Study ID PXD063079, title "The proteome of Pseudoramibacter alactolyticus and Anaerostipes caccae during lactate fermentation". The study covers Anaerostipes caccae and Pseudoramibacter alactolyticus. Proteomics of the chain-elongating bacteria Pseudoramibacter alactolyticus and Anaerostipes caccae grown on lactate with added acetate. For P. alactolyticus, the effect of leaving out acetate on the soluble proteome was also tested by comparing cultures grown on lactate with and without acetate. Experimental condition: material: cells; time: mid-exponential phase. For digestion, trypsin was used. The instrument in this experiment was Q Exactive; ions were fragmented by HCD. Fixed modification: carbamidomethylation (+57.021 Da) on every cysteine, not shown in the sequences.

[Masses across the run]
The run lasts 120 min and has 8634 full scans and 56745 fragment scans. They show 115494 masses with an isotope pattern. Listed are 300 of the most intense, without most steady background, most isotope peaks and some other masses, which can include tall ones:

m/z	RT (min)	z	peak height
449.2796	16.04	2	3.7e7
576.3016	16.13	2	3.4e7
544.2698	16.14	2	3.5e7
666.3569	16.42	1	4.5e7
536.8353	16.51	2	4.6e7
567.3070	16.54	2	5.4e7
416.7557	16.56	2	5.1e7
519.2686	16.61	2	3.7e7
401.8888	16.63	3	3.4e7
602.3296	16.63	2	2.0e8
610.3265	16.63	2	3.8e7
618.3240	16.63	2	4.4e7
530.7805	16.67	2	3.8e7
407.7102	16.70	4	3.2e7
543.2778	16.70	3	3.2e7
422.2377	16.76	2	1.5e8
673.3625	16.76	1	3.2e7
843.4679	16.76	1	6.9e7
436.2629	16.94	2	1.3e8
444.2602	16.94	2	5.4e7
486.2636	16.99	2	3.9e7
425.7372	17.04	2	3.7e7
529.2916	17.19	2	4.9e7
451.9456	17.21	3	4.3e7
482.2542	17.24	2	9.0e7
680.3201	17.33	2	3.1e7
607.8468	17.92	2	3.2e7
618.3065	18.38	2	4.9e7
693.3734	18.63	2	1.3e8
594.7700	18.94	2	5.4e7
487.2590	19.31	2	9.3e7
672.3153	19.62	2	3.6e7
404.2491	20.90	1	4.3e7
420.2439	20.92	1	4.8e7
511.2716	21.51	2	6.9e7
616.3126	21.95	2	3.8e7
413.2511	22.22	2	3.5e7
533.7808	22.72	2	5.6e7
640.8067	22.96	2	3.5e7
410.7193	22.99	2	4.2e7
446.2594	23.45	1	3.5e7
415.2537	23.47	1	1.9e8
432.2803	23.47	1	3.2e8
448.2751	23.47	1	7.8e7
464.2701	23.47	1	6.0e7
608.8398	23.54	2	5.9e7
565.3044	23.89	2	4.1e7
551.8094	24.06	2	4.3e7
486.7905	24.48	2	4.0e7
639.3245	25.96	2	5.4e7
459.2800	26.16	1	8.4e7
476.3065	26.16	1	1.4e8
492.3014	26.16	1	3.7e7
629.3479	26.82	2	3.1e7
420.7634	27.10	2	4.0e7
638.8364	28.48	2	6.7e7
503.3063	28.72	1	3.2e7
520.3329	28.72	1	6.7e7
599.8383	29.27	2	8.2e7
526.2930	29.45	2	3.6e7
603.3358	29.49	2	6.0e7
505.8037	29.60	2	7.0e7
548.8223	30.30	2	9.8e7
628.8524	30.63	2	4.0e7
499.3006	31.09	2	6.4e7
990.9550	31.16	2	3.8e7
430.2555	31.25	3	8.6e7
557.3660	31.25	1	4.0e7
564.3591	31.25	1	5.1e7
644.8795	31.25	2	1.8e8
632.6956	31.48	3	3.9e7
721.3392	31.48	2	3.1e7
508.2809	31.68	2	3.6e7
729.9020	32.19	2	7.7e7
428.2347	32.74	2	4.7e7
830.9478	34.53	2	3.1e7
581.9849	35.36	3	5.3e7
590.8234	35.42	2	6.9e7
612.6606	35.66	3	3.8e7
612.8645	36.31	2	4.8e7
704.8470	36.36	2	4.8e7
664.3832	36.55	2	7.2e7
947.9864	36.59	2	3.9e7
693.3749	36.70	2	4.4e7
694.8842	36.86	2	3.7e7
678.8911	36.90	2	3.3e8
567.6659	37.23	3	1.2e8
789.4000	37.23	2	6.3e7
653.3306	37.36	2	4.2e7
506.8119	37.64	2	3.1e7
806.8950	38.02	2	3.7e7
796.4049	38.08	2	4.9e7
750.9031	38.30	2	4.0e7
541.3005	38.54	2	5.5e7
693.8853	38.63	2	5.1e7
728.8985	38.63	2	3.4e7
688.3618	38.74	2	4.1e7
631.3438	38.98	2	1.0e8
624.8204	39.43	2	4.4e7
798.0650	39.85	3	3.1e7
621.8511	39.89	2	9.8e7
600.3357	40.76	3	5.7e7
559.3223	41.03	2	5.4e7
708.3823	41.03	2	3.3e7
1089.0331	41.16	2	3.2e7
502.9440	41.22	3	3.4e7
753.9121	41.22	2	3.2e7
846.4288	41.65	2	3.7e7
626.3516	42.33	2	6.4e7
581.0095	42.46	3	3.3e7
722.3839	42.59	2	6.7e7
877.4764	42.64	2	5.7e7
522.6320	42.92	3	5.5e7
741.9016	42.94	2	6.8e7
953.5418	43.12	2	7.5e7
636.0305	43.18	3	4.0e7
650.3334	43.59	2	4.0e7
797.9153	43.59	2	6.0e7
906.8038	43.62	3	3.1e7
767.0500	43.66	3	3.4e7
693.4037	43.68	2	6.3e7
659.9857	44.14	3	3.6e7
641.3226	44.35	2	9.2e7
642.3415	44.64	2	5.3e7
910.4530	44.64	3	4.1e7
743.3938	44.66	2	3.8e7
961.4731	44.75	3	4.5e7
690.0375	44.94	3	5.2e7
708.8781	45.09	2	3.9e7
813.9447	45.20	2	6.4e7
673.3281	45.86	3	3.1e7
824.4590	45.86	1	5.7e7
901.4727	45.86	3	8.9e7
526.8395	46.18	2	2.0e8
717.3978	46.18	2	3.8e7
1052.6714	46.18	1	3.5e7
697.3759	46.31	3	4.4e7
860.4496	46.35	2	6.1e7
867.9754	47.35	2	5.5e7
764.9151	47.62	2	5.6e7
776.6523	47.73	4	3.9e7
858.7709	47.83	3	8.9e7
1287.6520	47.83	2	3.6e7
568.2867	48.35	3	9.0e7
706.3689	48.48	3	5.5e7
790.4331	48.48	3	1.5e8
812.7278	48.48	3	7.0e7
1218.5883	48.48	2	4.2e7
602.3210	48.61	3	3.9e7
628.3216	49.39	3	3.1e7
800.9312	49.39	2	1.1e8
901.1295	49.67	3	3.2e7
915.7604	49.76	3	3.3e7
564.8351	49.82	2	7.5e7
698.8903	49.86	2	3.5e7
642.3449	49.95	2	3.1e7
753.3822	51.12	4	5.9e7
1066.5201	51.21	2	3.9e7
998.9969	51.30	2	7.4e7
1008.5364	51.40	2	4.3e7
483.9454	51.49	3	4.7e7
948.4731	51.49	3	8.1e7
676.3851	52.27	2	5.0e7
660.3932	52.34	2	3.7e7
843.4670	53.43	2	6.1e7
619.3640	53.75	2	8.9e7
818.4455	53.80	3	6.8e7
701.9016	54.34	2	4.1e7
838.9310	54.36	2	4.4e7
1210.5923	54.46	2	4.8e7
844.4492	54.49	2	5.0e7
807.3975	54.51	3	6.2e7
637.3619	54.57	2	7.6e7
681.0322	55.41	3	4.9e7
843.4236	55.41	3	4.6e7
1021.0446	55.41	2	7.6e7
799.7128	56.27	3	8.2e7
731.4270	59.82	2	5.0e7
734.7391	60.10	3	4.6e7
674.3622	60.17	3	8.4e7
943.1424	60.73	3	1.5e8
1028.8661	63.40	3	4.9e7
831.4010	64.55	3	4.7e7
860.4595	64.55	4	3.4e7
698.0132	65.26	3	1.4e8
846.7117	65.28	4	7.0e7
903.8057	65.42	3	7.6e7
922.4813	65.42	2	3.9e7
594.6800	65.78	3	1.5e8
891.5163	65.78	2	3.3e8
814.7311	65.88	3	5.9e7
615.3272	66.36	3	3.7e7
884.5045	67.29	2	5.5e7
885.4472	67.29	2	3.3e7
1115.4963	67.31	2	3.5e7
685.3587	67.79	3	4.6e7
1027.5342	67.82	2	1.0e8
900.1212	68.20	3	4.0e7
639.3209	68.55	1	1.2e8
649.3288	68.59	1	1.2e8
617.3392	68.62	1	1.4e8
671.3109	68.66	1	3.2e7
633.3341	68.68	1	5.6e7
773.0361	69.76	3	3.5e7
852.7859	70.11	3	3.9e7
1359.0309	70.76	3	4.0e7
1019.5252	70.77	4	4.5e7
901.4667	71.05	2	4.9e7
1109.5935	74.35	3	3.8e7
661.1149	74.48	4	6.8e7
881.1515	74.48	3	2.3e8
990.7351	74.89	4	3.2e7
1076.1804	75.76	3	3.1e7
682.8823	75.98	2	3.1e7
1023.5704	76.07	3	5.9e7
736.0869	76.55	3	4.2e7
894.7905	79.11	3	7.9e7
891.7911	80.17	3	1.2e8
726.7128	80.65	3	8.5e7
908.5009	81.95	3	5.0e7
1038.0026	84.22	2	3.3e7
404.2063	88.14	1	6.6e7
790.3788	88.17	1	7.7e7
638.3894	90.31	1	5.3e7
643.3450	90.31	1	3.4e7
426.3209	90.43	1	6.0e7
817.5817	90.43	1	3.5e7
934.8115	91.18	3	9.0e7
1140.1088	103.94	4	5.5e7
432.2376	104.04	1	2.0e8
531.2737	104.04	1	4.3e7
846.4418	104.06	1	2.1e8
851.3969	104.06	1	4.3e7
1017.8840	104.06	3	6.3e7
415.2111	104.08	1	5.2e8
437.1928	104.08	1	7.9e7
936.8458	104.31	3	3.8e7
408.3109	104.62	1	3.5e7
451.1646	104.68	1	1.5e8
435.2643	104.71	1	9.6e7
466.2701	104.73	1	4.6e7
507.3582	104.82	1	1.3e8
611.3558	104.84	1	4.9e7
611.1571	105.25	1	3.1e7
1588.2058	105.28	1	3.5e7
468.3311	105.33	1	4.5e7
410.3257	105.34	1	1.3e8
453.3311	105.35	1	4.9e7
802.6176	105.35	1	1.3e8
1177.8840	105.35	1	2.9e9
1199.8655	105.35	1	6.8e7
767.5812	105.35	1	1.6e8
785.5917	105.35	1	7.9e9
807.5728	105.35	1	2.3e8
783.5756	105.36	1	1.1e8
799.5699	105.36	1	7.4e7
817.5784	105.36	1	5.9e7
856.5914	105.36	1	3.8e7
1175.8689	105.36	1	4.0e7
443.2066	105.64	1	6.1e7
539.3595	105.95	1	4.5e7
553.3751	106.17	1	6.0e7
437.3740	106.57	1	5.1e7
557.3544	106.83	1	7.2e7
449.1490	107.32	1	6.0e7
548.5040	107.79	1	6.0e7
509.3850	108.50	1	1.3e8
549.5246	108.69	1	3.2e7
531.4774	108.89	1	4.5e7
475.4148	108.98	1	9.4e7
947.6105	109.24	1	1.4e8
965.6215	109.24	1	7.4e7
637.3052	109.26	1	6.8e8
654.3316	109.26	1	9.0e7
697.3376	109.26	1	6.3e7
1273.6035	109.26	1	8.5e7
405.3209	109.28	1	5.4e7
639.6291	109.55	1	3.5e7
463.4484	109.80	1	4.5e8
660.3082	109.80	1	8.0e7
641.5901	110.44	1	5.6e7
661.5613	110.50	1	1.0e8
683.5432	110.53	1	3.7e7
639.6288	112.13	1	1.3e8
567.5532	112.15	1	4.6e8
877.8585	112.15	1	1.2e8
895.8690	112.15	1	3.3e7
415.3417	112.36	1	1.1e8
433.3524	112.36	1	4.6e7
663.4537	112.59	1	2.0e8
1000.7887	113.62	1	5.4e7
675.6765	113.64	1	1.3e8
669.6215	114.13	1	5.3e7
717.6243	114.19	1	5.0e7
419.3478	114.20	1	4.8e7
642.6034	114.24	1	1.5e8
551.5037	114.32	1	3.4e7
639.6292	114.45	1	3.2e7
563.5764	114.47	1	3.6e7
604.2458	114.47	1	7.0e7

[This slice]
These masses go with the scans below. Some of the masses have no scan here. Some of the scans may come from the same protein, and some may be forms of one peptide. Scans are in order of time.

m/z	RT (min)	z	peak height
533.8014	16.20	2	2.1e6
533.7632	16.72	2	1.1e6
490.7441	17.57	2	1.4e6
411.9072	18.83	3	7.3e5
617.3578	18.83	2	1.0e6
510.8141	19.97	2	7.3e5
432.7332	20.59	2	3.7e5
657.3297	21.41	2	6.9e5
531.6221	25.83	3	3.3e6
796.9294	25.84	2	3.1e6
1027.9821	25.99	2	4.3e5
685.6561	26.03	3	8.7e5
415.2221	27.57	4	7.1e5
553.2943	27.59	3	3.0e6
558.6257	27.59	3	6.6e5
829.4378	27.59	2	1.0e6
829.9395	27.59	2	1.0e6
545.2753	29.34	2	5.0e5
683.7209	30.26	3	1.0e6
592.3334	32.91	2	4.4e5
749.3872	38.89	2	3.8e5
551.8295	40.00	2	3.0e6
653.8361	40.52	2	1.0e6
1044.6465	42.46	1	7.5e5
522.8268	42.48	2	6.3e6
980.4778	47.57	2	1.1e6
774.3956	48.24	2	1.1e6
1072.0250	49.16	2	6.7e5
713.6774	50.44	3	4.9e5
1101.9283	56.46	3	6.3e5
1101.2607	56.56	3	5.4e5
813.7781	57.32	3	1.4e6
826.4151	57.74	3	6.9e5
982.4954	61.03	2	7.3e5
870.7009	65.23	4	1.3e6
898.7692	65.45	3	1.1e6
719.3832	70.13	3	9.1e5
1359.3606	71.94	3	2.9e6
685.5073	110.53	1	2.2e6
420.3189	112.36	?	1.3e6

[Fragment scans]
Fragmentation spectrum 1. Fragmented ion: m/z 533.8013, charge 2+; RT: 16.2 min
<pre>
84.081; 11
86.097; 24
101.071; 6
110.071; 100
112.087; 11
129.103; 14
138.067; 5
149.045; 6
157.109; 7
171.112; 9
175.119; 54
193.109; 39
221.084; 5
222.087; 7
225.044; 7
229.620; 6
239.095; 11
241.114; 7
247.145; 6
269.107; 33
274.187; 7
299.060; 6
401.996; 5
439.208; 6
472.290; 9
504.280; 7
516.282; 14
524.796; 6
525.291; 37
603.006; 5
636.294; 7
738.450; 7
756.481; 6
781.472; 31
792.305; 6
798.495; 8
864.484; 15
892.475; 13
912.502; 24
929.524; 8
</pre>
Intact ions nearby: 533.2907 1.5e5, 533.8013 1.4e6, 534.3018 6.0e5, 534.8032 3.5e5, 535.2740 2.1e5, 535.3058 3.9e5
ID: HMGIRPTVR
Confidence: near certain
Annotated peaks: 86.097 (L/I immonium) | 110.071 (H immonium) | 112.087 (R-NH3 immonium) | 157.109 (y1-H2O) | 171.112 (int(GI)) | 175.119 (y1) | 241.114 (a2) | 269.107 (b2) | 274.187 (y2) | 439.208 (b4) | 472.290 (y4) | 524.796 (precursor-H2O 2+) | 525.291 (precursor-NH3 2+) | 781.472 (y7-NH3) | 798.495 (y7) | 864.484 (a8) | 892.475 (b8) | 912.502 (y8-NH3) | 929.524 (y8)

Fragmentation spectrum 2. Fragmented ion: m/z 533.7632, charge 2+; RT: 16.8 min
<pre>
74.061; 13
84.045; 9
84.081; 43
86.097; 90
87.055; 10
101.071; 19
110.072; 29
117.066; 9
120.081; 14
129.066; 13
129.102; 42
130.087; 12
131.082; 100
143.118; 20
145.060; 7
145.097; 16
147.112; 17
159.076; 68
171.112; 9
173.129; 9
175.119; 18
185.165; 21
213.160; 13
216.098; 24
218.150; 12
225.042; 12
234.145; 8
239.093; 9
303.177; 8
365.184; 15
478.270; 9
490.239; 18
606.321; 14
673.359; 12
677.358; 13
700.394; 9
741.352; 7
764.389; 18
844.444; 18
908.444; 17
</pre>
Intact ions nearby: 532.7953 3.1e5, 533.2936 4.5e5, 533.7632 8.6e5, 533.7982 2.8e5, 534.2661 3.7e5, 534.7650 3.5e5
ID: SAGSSAQLM[+15.9949]AK
Confidence: near certain
Annotated peaks: 84.045 (Q-NH3 immonium) | 84.081 (K-NH3 immonium) | 86.097 (L/I immonium) | 101.071 (Q immonium) | 117.066 (int(GS-CO)) | 129.066 (int(AG)) | 129.102 (y1-H2O) | 130.087 (y1-NH3) | 131.082 (a2) | 145.060 (int(GS)) | 147.112 (y1) | 159.076 (b2) | 216.098 (b3) | 218.150 (y2) | 365.184 (y3) | 478.270 (y4) | 490.239 (y10 2+) | 606.321 (y5) | 677.358 (y6) | 700.394 (y7-CH4SO) | 764.389 (y7) | 844.444 (y9-CH4SO) | 908.444 (y9)

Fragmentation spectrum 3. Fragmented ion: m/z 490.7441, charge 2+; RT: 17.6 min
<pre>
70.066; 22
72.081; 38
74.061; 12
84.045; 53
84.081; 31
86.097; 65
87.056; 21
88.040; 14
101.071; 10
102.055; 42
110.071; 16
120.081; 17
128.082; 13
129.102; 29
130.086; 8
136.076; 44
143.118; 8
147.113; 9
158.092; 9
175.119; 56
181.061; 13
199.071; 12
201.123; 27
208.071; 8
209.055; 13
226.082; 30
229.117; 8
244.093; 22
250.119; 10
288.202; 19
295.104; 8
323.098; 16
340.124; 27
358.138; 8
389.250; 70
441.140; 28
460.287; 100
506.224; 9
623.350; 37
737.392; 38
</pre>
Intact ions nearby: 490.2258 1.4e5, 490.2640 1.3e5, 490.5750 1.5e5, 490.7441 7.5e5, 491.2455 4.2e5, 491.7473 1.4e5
ID: ENNYATLR
Confidence: near certain
Annotated peaks: 74.061 (T immonium) | 84.045 (E-H2O immonium) | 86.097 (L/I immonium) | 87.056 (N immonium) | 102.055 (a1) | 136.076 (Y immonium) | 158.092 (y1-NH3) | 175.119 (y1) | 226.082 (b2-H2O) | 244.093 (b2) | 288.202 (y2) | 340.124 (b3-H2O) | 358.138 (b3) | 389.250 (y3) | 460.287 (y4) | 623.350 (y5) | 737.392 (y6)

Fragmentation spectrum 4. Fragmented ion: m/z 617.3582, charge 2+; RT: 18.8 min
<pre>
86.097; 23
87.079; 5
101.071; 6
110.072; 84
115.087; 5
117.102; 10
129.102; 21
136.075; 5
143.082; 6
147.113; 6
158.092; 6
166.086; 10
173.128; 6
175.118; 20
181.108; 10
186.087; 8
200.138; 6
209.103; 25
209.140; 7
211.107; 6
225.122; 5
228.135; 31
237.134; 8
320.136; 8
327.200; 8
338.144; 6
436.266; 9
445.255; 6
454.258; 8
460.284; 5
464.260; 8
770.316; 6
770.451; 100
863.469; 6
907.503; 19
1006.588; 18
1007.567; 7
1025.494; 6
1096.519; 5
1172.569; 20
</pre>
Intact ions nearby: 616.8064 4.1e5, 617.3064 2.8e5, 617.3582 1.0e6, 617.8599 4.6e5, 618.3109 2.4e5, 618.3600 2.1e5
ID: VQVHPIQSGLR
Confidence: near certain
Annotated peaks: 86.097 (L/I immonium) | 101.071 (Q immonium) | 110.072 (H immonium) | 158.092 (y1-NH3) | 175.118 (y1) | 200.138 (a2) | 209.140 (int(VH-CO)) | 211.107 (b2-NH3) | 228.135 (b2) | 237.134 (int(VH)) | 327.200 (b3) | 436.266 (a4) | 445.255 (b8 2+) | 454.258 (y8 2+) | 464.260 (b4) | 770.451 (y7) | 907.503 (y8) | 1006.588 (y9)

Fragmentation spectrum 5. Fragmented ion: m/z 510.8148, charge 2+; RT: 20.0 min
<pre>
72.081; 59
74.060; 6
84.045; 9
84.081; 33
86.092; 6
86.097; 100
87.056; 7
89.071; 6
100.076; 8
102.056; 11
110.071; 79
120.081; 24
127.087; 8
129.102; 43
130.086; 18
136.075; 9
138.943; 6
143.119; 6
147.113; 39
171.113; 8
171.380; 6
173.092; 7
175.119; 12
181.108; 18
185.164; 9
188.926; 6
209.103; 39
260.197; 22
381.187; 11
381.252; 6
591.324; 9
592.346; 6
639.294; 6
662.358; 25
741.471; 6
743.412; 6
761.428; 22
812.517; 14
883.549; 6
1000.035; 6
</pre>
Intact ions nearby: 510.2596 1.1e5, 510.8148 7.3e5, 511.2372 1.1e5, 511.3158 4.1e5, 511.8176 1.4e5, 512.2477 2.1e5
ID: HAATPIAVIK
Confidence: near certain
Annotated peaks: 72.081 (V immonium) | 74.060 (T immonium) | 84.081 (K-NH3 immonium) | 86.097 (L/I immonium) | 110.071 (H immonium) | 129.102 (y1-H2O) | 130.086 (y1-NH3) | 143.119 (int(AV-CO)) | 147.113 (y1) | 171.113 (int(AV)) | 173.092 (int(AT)) | 181.108 (a2) | 209.103 (b2) | 260.197 (y2) | 381.187 (b4) | 591.324 (b6) | 662.358 (b7) | 743.412 (b8-H2O) | 761.428 (b8) | 812.517 (y8)

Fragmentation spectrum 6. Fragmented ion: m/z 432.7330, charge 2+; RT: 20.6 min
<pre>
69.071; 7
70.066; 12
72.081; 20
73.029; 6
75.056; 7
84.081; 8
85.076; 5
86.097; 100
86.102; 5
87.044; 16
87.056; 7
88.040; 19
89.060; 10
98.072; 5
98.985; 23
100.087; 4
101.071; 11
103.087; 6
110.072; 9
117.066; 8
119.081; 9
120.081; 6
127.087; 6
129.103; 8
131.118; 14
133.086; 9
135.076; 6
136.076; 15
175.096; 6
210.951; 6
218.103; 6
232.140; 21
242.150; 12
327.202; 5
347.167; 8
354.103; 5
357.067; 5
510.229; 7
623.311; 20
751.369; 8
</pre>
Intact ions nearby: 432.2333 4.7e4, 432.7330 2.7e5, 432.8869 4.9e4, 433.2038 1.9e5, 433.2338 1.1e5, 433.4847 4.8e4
ID: IQLYDGR
Confidence: near certain
Annotated peaks: 86.097 (L/I immonium) | 88.040 (D immonium) | 101.071 (Q immonium) | 136.076 (Y immonium) | 232.140 (y2) | 242.150 (b2) | 347.167 (y3) | 510.229 (y4) | 623.311 (y5) | 751.369 (y6)

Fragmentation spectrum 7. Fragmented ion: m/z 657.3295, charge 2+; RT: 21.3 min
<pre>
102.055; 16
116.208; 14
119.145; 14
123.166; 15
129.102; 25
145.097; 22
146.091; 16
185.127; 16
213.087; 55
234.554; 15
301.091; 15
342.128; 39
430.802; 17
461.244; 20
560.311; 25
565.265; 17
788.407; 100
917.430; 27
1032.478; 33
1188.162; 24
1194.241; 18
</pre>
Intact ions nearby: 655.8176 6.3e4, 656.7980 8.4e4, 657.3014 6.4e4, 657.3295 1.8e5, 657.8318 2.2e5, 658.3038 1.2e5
ID: LAPDEPMVTGQR
Confidence: very likely
Annotated peaks: 102.055 (E immonium) | 185.127 (b2) | 342.128 (int(PDE)) | 461.244 (y4) | 560.311 (y5) | 565.265 (y10 2+) | 788.407 (y7) | 1032.478 (y9)

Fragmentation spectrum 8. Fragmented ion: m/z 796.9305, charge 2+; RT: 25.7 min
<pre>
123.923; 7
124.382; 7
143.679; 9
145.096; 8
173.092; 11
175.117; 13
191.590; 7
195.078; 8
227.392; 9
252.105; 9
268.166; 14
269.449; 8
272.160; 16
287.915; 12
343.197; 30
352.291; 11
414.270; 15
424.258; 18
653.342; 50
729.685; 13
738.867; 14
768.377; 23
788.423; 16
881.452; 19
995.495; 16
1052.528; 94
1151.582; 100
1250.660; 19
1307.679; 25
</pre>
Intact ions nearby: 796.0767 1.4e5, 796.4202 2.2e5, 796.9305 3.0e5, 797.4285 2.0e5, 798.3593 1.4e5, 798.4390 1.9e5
ID: ATIGVVGNLDHQNVR
Confidence: near certain
Annotated peaks: 145.096 (a2) | 173.092 (b2) | 175.117 (y1) | 268.166 (b3-H2O) | 272.160 (int(TIG)) | 343.197 (b4) | 424.258 (b5-H2O) | 653.342 (y5) | 768.377 (y6) | 788.423 (precursor-NH3 2+) | 881.452 (y7) | 995.495 (y8) | 1052.528 (y9) | 1151.582 (y10) | 1250.660 (y11) | 1307.679 (y12)

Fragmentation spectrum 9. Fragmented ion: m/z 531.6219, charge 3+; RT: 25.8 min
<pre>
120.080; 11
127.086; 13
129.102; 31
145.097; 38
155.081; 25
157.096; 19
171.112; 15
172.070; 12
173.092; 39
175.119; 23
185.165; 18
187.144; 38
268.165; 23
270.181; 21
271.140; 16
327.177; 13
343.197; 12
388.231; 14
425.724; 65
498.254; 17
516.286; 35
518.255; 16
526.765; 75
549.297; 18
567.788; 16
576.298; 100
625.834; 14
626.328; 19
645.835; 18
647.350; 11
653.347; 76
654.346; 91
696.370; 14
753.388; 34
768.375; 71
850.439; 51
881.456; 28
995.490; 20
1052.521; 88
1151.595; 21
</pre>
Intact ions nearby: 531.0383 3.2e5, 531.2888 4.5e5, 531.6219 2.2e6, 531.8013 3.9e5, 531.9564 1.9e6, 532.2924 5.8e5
The same neutral mass as scan 8, at another charge and at about the same time. Shared peaks include scan 8's b2, b4, y1, y5, y6, y7, y9 and y10.
ID: ATIGVVGNLDHQNVR
Confidence: near certain
Annotated peaks: 129.102 (int(GV-CO)) | 145.097 (a2) | 155.081 (b2-H2O) | 157.096 (int(GV)) | 171.112 (int(IG)) | 172.070 (int(GN)) | 173.092 (b2) | 175.119 (y1) | 268.165 (b3-H2O) | 270.181 (int(IGV)) | 271.140 (int(VGN)) | 327.177 (y5 2+) | 343.197 (b4) | 388.231 (y3) | 498.254 (y8 2+) | 516.286 (y4) | 518.255 (y9-NH3 2+) | 526.765 (y9 2+) | 567.788 (y10-NH3 2+) | 576.298 (y10 2+) | 625.834 (y11 2+) | 645.835 (y12-NH3 2+) | 653.347 (y5) | 654.346 (y12 2+) | 768.375 (y6) | 881.456 (y7) | 1052.521 (y9) | 1151.595 (y10)

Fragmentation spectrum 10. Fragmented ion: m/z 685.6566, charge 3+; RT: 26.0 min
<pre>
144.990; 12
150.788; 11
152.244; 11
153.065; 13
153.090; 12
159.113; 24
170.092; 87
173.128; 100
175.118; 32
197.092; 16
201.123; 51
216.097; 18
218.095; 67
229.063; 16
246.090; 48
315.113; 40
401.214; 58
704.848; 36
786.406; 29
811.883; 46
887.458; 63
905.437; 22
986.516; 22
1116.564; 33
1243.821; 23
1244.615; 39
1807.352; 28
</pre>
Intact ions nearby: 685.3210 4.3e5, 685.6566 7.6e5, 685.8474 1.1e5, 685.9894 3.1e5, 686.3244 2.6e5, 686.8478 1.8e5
ID: NMSVNTYEEVTKQEPER via the M+1 peak
Confidence: near certain
Annotated peaks: 173.128 (int(VT-CO)) | 175.118 (y1) | 201.123 (int(VT)) | 216.097 (int(NT)) | 218.095 (a2) | 229.063 (b2-NH3) | 246.090 (b2) | 315.113 (b3-H2O) | 401.214 (y3) | 786.406 (y6) | 811.883 (y13 2+) | 887.458 (y7) | 986.516 (y8) | 1244.615 (y10)

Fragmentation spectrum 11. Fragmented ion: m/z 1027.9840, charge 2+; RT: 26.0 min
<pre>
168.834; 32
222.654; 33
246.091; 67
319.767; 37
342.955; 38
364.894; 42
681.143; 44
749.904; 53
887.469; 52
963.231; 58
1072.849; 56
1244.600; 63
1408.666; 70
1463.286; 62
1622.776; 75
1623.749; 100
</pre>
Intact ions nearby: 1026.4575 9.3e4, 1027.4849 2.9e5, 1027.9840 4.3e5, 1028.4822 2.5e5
ID: NMSVNTYEEVTKQEPER via the M+1 peak
Confidence: likely
Annotated peaks: 246.091 (b2) | 887.469 (y7) | 1244.600 (y10) | 1622.776 (y13)

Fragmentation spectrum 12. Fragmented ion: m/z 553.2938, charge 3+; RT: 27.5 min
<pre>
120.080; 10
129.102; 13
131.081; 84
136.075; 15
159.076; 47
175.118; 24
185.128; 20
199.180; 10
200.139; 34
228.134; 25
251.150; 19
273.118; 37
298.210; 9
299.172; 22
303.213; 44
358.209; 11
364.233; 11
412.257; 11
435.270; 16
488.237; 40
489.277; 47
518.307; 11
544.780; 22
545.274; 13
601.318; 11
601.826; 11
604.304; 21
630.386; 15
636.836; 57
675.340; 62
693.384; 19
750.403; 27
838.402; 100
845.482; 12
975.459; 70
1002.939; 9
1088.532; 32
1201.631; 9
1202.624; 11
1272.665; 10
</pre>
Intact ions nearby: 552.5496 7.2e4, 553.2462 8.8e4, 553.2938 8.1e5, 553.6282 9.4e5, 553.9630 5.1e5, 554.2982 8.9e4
ID: SANIALLHYADGEKR
Confidence: near certain
Annotated peaks: 131.081 (a2) | 136.075 (Y immonium) | 159.076 (b2) | 175.118 (y1) | 185.128 (int(IA)) | 200.139 (int(NI-CO)) | 228.134 (int(NI)) | 251.150 (int(LH)) | 273.118 (b3) | 298.210 (int(IAL)) | 299.172 (int(ANI)) | 303.213 (y2) | 364.233 (int(LLH)) | 412.257 (int(NIAL)) | 435.270 (int(ALLH)) | 488.237 (y8 2+) | 489.277 (y4) | 544.780 (y9 2+) | 601.318 (y10 2+) | 604.304 (y5) | 636.836 (y11 2+) | 675.340 (y6) | 693.384 (y12 2+) | 750.403 (y13 2+) | 838.402 (y7) | 975.459 (y8) | 1201.631 (y10) | 1202.624 (y10 M+1) | 1272.665 (y11)

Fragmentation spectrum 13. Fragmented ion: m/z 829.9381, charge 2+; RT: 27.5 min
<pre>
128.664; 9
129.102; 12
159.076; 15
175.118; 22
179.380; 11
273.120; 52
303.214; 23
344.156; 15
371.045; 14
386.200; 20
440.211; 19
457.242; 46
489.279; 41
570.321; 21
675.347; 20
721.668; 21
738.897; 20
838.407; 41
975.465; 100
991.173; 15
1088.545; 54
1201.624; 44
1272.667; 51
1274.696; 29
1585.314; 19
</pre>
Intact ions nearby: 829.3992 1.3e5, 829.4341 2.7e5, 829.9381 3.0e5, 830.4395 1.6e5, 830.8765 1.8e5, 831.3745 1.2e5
ID: SANIALLHYADGEKR via the M+1 peak
Confidence: near certain
Annotated peaks: 159.076 (b2) | 175.118 (y1) | 273.120 (b3) | 303.214 (y2) | 386.200 (b4) | 440.211 (b5-NH3) | 457.242 (b5) | 489.279 (y4) | 570.321 (b6) | 675.347 (y6) | 838.407 (y7) | 975.465 (y8) | 1088.545 (y9) | 1201.624 (y10) | 1272.667 (y11)

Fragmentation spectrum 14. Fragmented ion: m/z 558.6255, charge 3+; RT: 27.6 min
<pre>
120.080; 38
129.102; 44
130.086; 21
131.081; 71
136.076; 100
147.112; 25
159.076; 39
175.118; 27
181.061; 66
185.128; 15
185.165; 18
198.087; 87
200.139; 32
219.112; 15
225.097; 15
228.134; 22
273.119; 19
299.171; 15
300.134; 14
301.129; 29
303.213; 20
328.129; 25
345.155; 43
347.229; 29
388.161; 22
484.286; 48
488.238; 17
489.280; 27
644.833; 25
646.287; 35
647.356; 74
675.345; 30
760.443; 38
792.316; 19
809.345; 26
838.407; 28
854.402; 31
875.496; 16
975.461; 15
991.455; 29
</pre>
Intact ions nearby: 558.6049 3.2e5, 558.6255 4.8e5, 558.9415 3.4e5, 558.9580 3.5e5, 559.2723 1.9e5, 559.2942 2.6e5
ID: SANIALLH[+15.9949]YADGEKR
Confidence: long shot
Annotated peaks: 131.081 (a2) | 136.076 (Y immonium) | 159.076 (b2) | 175.118 (y1) | 273.119 (b3) | 299.171 (int(ANI)) | 303.213 (y2) | 388.161 (int(H[+15.9949]YA)) | 489.280 (y4) | 644.833 (y11 2+) | 675.345 (y6) | 838.407 (y7) | 991.455 (y8)

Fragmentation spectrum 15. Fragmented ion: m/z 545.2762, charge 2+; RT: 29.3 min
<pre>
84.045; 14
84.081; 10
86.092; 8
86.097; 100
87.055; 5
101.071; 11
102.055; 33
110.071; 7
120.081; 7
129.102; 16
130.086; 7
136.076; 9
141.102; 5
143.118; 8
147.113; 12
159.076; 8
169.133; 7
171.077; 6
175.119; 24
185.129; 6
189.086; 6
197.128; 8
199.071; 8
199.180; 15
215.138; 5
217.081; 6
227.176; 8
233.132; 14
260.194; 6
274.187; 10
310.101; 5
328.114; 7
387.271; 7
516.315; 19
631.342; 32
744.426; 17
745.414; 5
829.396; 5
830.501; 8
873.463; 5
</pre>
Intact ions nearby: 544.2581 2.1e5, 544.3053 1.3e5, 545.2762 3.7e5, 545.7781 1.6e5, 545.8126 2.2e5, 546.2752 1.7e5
ID: ESELDEIVR
Confidence: near certain
Annotated peaks: 84.045 (E-H2O immonium) | 86.097 (L/I immonium) | 102.055 (a1) | 175.119 (y1) | 189.086 (a2) | 199.071 (b2-H2O) | 217.081 (b2) | 274.187 (y2) | 328.114 (b3-H2O) | 387.271 (y3) | 516.315 (y4) | 631.342 (y5) | 744.426 (y6) | 873.463 (y7)

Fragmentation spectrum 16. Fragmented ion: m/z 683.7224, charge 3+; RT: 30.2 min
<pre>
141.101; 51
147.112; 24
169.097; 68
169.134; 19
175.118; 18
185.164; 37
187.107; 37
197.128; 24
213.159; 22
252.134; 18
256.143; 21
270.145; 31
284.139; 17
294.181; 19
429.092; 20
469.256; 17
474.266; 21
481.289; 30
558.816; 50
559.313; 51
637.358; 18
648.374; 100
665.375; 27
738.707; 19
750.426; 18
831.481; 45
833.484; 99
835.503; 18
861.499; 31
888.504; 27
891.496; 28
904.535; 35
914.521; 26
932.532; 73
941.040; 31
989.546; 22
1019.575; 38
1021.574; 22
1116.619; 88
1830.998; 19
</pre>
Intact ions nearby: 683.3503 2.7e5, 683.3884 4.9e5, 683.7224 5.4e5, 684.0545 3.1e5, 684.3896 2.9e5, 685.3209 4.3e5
ID: APVGRPGPVTPWGKPALGYK via the M+1 peak
Confidence: very likely
Annotated peaks: 141.101 (a2) | 147.112 (y1) | 169.097 (b2) | 169.134 (int(PV-CO)) | 197.128 (int(PV)) | 252.134 (int(PGP)) | 256.143 (int(PW-CO)) | 284.139 (int(PW)) | 469.256 (int(PWGK)) | 481.289 (b5) | 558.816 (y10 2+) | 559.313 (y10 2+ M+1) | 648.374 (y6) | 831.481 (b9) | 833.484 (y8) | 904.535 (a10) | 914.521 (b10-H2O) | 932.532 (b10) | 1019.575 (y9) | 1116.619 (y10)

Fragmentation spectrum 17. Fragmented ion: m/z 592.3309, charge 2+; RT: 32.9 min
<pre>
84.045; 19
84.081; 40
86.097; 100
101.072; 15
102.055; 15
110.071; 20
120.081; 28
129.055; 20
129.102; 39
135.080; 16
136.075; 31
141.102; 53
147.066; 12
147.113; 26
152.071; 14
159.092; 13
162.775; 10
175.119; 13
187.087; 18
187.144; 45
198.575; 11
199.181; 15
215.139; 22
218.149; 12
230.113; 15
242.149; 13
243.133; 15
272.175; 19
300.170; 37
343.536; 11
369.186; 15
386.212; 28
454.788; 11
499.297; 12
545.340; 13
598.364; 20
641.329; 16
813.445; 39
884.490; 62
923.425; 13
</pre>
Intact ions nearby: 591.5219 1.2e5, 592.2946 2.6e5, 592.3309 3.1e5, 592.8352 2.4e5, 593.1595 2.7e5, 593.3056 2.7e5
ID: LWASQVIPNR
Confidence: very likely
Annotated peaks: 84.045 (Q-NH3 immonium) | 86.097 (L/I immonium) | 101.072 (Q immonium) | 159.092 (W immonium) | 175.119 (y1) | 272.175 (a2) | 300.170 (b2) | 369.186 (y3-NH3) | 386.212 (y3) | 499.297 (y4) | 598.364 (y5) | 813.445 (y7) | 884.490 (y8)

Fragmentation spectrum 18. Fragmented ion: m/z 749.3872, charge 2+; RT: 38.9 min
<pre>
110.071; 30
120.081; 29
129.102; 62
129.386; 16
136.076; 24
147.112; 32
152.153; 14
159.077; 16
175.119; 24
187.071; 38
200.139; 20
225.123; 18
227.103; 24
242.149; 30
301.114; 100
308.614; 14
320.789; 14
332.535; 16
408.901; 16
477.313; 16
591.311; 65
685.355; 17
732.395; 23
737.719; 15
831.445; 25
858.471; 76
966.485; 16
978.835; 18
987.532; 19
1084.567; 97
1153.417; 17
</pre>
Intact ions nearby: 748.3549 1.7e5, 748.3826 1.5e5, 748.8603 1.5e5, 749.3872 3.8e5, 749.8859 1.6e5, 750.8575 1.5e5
ID: GENIPEPGLPEAFK
Confidence: near certain
Annotated peaks: 120.081 (F immonium) | 129.102 (y1-H2O) | 147.112 (y1) | 159.077 (a2) | 187.071 (b2) | 227.103 (int(PE)) | 301.114 (b3) | 591.311 (y5) | 858.471 (y8) | 1084.567 (y10)

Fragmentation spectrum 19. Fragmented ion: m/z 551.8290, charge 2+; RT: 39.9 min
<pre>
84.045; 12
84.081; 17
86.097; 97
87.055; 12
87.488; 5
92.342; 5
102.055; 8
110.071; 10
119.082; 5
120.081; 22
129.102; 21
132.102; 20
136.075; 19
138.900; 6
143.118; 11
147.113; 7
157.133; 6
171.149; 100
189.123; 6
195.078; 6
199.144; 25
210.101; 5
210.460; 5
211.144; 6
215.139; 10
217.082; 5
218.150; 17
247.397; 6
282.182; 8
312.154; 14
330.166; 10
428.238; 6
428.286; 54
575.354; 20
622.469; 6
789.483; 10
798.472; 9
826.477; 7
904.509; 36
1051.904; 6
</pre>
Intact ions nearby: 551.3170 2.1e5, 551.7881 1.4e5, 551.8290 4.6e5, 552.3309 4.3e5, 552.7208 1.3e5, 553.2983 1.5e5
ID: VVDTLFPIAK
Confidence: near certain
Annotated peaks: 84.081 (K-NH3 immonium) | 86.097 (L/I immonium) | 120.081 (F immonium) | 129.102 (y1-H2O) | 147.113 (y1) | 171.149 (a2) | 199.144 (b2) | 211.144 (int(PI)) | 215.139 (int(TL)) | 217.082 (int(DT)) | 218.150 (y2) | 282.182 (int(PIA)) | 312.154 (int(DTL-H2O)) | 330.166 (int(DTL)) | 428.286 (y4) | 575.354 (y5) | 789.483 (y7) | 904.509 (y8)

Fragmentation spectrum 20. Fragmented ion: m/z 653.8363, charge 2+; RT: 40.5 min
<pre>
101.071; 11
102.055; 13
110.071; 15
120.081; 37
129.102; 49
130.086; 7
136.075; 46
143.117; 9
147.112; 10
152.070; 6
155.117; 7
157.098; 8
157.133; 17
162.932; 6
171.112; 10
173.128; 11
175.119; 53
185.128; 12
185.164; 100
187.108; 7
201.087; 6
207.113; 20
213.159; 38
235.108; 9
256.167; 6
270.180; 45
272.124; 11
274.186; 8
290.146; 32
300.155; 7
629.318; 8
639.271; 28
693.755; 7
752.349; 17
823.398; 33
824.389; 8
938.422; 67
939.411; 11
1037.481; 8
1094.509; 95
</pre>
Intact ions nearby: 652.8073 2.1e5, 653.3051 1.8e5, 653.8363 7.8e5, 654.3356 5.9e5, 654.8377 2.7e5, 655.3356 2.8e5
ID: LVGVDALSFDDR
Confidence: near certain
Annotated peaks: 120.081 (F immonium) | 129.102 (int(VG-CO)) | 157.098 (int(VG)) | 157.133 (int(AL-CO)) | 175.119 (y1) | 185.128 (int(AL)) | 185.164 (a2) | 207.113 (int(SF-CO)) | 213.159 (b2) | 235.108 (int(SF)) | 256.167 (int(VGV)) | 270.180 (b3) | 272.124 (int(GVD)) | 290.146 (y2) | 300.155 (int(DAL)) | 639.271 (y5) | 752.349 (y6) | 823.398 (y7) | 938.422 (y8) | 1037.481 (y9) | 1094.509 (y10)

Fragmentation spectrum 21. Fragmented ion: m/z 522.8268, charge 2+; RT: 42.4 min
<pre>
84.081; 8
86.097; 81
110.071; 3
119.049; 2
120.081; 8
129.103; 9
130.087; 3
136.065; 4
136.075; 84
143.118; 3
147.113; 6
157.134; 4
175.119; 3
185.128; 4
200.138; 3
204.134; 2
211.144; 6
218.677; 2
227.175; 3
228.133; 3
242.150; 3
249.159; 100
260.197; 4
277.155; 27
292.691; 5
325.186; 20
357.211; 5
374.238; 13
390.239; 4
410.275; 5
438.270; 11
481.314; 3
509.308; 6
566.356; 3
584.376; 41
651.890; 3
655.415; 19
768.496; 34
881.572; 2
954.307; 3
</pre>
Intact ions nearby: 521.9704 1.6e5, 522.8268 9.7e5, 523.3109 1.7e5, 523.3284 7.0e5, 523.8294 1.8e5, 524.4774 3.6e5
ID: YILAPLNLK
Confidence: near certain
Annotated peaks: 84.081 (K-NH3 immonium) | 86.097 (L/I immonium) | 129.103 (y1-H2O) | 130.087 (y1-NH3) | 136.075 (Y immonium) | 147.113 (y1) | 157.134 (int(LA-CO)) | 185.128 (int(LA)) | 200.138 (int(LN-CO)) | 211.144 (int(PL)) | 227.175 (int(IL)) | 228.133 (int(LN)) | 249.159 (a2) | 260.197 (y2) | 277.155 (b2) | 292.691 (y5 2+) | 325.186 (int(PLN)) | 357.211 (y3-NH3) | 374.238 (y3) | 390.239 (b3) | 438.270 (int(PLNL)) | 584.376 (y5) | 655.415 (y6) | 768.496 (y7) | 881.572 (y8)

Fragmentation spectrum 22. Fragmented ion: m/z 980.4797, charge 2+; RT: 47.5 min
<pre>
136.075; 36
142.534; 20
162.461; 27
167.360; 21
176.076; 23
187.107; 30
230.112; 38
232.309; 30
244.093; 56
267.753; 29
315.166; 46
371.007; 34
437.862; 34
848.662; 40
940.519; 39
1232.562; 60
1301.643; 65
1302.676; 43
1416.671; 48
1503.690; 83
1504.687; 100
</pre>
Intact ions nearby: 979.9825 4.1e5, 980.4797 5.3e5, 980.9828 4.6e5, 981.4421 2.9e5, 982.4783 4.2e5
ID: AGDVISDGPATEMGELALGR via the M+1 peak
Confidence: toss-up
Annotated peaks: 244.093 (b3) | 1301.643 (y13) | 1416.671 (y14) | 1503.690 (y15) | 1504.687 (y15 M+1)

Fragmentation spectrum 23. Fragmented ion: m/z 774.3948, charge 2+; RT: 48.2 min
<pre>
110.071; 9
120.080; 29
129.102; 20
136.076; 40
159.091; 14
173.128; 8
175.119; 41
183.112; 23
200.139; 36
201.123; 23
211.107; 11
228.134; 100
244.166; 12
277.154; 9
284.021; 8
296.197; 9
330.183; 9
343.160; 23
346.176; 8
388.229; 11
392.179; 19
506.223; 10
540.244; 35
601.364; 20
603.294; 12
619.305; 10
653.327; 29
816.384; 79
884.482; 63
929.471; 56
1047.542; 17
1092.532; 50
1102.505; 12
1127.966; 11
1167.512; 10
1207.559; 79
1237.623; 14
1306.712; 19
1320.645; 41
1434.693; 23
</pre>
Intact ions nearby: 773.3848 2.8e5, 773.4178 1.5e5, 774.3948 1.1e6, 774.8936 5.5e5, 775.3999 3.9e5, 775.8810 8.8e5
ID: INIDYLYISYDR
Confidence: near certain
Annotated peaks: 136.076 (Y immonium) | 173.128 (int(IS-CO)) | 175.119 (y1) | 183.112 (int(IS-H2O)) | 200.139 (a2) | 201.123 (int(IS)) | 211.107 (b2-NH3) | 228.134 (b2) | 277.154 (int(YL)) | 343.160 (int(NID)) | 392.179 (int(IDY)) | 506.223 (int(NIDY)) | 540.244 (y4) | 619.305 (b5) | 653.327 (y5) | 816.384 (y6) | 929.471 (y7) | 1092.532 (y8) | 1207.559 (y9) | 1320.645 (y10) | 1434.693 (y11)

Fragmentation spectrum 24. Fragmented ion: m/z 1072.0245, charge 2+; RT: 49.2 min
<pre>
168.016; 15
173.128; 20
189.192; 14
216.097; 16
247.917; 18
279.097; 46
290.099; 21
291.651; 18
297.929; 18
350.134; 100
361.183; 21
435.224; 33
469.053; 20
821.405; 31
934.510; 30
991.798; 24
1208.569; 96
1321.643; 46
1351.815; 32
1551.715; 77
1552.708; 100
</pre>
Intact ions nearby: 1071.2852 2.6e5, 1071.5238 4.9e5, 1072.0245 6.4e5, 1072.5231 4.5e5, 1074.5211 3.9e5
ID: YDAIKTEIGNDFEALTEGR via the M+1 peak
Confidence: very likely
Annotated peaks: 279.097 (b2) | 350.134 (b3) | 361.183 (y3) | 821.405 (b7) | 1208.569 (y11) | 1321.643 (y12) | 1551.715 (y14) | 1552.708 (y14 M+1)

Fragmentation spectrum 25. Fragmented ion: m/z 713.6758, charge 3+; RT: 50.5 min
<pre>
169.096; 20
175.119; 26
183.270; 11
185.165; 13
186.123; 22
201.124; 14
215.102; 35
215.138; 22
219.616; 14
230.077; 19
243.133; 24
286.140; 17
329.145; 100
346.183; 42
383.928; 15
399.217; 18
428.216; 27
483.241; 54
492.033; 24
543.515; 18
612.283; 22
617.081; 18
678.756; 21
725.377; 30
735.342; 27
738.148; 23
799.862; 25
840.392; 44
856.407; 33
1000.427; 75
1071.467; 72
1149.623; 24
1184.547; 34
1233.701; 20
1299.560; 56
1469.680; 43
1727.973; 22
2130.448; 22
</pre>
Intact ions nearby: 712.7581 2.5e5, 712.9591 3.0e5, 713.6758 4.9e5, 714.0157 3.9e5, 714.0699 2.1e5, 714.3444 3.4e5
ID: VDNVLEGIDLACDLEHGNR
Confidence: near certain
Annotated peaks: 175.119 (y1) | 215.102 (b2) | 215.138 (int(LE-CO)) | 230.077 (int(DN)) | 243.133 (int(LE)) | 286.140 (int(GID)) | 329.145 (b3) | 346.183 (y3) | 428.216 (b4) | 483.241 (y4) | 612.283 (y5) | 725.377 (y6) | 735.342 (y13 2+) | 799.862 (y14 2+) | 840.392 (y7) | 856.407 (y15 2+) | 1000.427 (y8) | 1071.467 (y9) | 1184.547 (y10) | 1299.560 (y11) | 1469.680 (y13)

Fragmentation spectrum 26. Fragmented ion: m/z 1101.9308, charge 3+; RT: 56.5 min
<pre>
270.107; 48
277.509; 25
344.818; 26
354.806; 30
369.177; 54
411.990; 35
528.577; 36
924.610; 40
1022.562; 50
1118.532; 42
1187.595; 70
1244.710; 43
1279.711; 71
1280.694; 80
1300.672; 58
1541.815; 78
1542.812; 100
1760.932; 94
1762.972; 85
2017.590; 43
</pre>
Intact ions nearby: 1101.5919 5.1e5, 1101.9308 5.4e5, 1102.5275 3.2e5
ID: WTFKPAANVGDILQPGDVIGTVQETPAVLHK via the M+2 peak
Confidence: toss-up
Annotated peaks: 270.107 (int(PGD)) | 369.177 (int(PGDV)) | 1022.562 (y9) | 1187.595 (b11) | 1279.711 (y12) | 1300.672 (b12) | 1541.815 (b14) | 1542.812 (b14 M+1) | 1760.932 (y17)

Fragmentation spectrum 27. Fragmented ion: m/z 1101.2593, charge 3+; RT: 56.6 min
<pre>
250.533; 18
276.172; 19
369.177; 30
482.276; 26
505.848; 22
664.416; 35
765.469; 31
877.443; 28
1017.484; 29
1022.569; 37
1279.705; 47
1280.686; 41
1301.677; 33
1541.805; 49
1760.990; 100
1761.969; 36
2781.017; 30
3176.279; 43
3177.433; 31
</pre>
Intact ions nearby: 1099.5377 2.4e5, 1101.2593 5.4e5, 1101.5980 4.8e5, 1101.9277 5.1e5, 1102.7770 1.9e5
ID: WTFKPAANVGDILQPGDVIGTVQETPAVLHK
Confidence: toss-up
Annotated peaks: 369.177 (int(PGDV)) | 664.416 (y6) | 765.469 (y7) | 1022.569 (y9) | 1279.705 (y12) | 1541.805 (b14)

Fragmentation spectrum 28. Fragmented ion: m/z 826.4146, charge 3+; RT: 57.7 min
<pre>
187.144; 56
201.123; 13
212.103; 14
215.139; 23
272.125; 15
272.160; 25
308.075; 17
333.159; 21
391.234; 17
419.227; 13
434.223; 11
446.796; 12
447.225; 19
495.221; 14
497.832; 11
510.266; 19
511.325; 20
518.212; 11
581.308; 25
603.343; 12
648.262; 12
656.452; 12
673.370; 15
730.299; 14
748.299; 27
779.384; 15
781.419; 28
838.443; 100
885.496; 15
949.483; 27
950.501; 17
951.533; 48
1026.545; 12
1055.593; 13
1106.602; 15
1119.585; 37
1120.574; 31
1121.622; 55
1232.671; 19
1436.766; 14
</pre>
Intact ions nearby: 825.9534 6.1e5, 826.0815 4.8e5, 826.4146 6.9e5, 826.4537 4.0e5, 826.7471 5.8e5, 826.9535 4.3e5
ID: M[+15.9949]CPIETPEGPNIGLIGSLATYAR via the M+1 peak
Confidence: very likely
Annotated peaks: 272.160 (int(SLA)) | 308.075 (b2) | 495.221 (int(PEGPN)) | 510.266 (y4) | 518.212 (b4) | 581.308 (y5) | 730.299 (b6-H2O) | 748.299 (b6) | 781.419 (y7) | 838.443 (y8) | 951.533 (y9) | 1121.622 (y11)

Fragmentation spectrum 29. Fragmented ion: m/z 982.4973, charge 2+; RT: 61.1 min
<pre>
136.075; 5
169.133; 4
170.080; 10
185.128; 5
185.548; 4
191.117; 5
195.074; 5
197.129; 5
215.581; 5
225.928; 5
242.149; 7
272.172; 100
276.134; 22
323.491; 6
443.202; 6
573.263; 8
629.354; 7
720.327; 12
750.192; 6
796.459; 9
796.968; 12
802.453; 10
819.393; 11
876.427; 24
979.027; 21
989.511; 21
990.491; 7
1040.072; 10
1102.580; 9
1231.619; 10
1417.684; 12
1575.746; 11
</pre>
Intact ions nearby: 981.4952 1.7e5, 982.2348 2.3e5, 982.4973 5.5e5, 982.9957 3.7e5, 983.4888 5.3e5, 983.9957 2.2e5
ID: AFGLGTDAEILGVFGEDPR
Confidence: near certain
Annotated peaks: 191.117 (a2) | 272.172 (y2) | 276.134 (b3) | 573.263 (y5) | 720.327 (y6) | 819.393 (y7) | 876.427 (y8) | 989.511 (y9) | 1102.580 (y10) | 1231.619 (y11) | 1417.684 (y13) | 1575.746 (y15)

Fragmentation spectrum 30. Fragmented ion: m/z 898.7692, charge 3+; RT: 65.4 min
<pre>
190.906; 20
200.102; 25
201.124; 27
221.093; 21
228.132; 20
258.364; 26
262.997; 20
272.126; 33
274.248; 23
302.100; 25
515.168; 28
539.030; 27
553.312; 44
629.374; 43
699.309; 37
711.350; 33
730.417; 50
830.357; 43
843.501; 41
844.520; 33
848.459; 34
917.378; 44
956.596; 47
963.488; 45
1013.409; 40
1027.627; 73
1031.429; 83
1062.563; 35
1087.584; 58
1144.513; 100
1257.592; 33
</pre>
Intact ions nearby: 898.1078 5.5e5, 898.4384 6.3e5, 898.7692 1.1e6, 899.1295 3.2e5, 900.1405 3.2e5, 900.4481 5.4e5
ID: LRPGEPPTVDSAESLLNSMFFDDR via the M+1 peak
Confidence: very likely
Annotated peaks: 201.124 (int(TV)) | 553.312 (b5) | 699.309 (y5) | 830.357 (y6) | 848.459 (b8) | 917.378 (y7) | 1013.409 (y8-H2O) | 1031.429 (y8) | 1062.563 (b10) | 1144.513 (y9) | 1257.592 (y10)

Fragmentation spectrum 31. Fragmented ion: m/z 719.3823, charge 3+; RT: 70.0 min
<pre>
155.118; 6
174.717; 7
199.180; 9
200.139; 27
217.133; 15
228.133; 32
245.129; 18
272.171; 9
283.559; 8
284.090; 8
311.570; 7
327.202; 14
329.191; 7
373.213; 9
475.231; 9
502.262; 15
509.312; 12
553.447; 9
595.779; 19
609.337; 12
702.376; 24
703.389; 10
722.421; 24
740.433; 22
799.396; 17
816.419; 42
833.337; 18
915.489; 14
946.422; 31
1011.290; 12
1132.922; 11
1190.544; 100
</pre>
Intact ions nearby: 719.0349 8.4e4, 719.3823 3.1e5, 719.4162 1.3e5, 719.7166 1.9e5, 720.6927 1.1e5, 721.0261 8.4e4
ID: QVISVAAALIPFLENDDANR
Confidence: very likely
Annotated peaks: 200.139 (a2) | 217.133 (int(PF-CO)) | 228.133 (b2) | 245.129 (int(PF)) | 327.202 (int(AAAL)) | 475.231 (y4) | 509.312 (b5-H2O) | 595.779 (y10 2+) | 722.421 (b8-H2O) | 740.433 (b8) | 833.337 (y7) | 946.422 (y8) | 1190.544 (y10)

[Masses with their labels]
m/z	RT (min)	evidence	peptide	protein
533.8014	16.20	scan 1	HMGIRPTVR	rplB
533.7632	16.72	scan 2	SAGSSAQLM[+15.9949]AK	rplB
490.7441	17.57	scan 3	ENNYATLR	rplB
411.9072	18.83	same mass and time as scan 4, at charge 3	VQVHPIQSGLR	rpoB
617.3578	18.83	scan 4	VQVHPIQSGLR	rpoB
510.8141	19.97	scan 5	HAATPIAVIK	ACT domain protein (E6MG59)
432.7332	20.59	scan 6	IQLYDGR	rpoB
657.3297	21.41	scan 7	LAPDEPMVTGQR	atpA
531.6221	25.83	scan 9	ATIGVVGNLDHQNVR	rplB
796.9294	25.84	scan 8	ATIGVVGNLDHQNVR	rplB
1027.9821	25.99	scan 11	NMSVNTYEEVTKQEPER via the M+1 peak (uncertain)	rplB, if the peptide is right
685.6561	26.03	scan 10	NMSVNTYEEVTKQEPER via the M+1 peak	rplB
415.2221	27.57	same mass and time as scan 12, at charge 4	SANIALLHYADGEKR	rplB
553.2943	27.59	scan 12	SANIALLHYADGEKR	rplB
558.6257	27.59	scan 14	SANIALLH[+15.9949]YADGEKR (only a guess)	rplB, if the peptide is right
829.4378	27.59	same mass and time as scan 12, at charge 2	SANIALLHYADGEKR	rplB
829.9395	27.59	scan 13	SANIALLHYADGEKR via the M+1 peak	rplB
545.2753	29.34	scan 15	ESELDEIVR	atpA
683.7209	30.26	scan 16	APVGRPGPVTPWGKPALGYK via the M+1 peak	rplB
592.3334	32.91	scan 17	LWASQVIPNR	rpoB
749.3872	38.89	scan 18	GENIPEPGLPEAFK	rpoB
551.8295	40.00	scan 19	VVDTLFPIAK	atpA
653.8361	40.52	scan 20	LVGVDALSFDDR	atpA
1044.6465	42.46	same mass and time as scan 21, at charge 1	YILAPLNLK	rplB
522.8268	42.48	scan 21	YILAPLNLK	rplB
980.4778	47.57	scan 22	AGDVISDGPATEMGELALGR via the M+1 peak (uncertain)	rpoB, if the peptide is right
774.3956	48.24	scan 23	INIDYLYISYDR	ACT domain protein (E6MG59)
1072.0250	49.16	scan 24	YDAIKTEIGNDFEALTEGR via the M+1 peak	atpA
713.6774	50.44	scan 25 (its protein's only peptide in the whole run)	VDNVLEGIDLACDLEHGNR	Aldehyde dehydrogenase (NAD) family protein (E6MIY8) (rests on one peptide)
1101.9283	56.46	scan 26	WTFKPAANVGDILQPGDVIGTVQETPAVLHK via the M+2 peak (uncertain)	atpA, if the peptide is right
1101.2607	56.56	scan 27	WTFKPAANVGDILQPGDVIGTVQETPAVLHK (uncertain)	atpA, if the peptide is right
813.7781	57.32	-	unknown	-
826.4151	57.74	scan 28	M[+15.9949]CPIETPEGPNIGLIGSLATYAR via the M+1 peak	rpoB
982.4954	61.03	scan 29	AFGLGTDAEILGVFGEDPR	rpoB
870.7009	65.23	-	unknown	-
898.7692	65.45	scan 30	LRPGEPPTVDSAESLLNSMFFDDR via the M+1 peak	rpoB
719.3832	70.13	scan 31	QVISVAAALIPFLENDDANR	rpoB
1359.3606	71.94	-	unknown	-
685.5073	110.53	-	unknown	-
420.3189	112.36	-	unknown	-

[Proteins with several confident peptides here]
- Scans 1, 2, 3, 8, 9, 10, 12, 13, 16 and 21: 8 peptides of Large ribosomal subunit protein uL2 (rplB, E6MHM3). These scans cover residues 15-31, 88-111, 157-175, 190-204, 213-221 and 239-258 of its 277 residues. Scans 11 and 14 may belong here too.
- Scans 4, 6, 17, 18, 28, 29, 30 and 31: 8 peptides of DNA-directed RNA polymerase subunit beta (rpoB, E6MHM9). These scans cover residues 2-12, 158-167, 199-217, 244-267, 544-566, 647-666, 1039-1045 and 1140-1153 of its 1260 residues. Scan 22 may belong here too.
- Scans 5 and 23: 2 peptides of ACT domain protein (HMP0721_0992, E6MG59). These scans cover residues 94-115 of its 136 residues.
- Scans 7, 15, 19, 20 and 24: 5 peptides of V-type ATP synthase alpha chain (atpA, E6MFQ2). These scans cover residues 209-230, 473-493 and 575-593 of its 597 residues. Scans 26 and 27 may belong here too.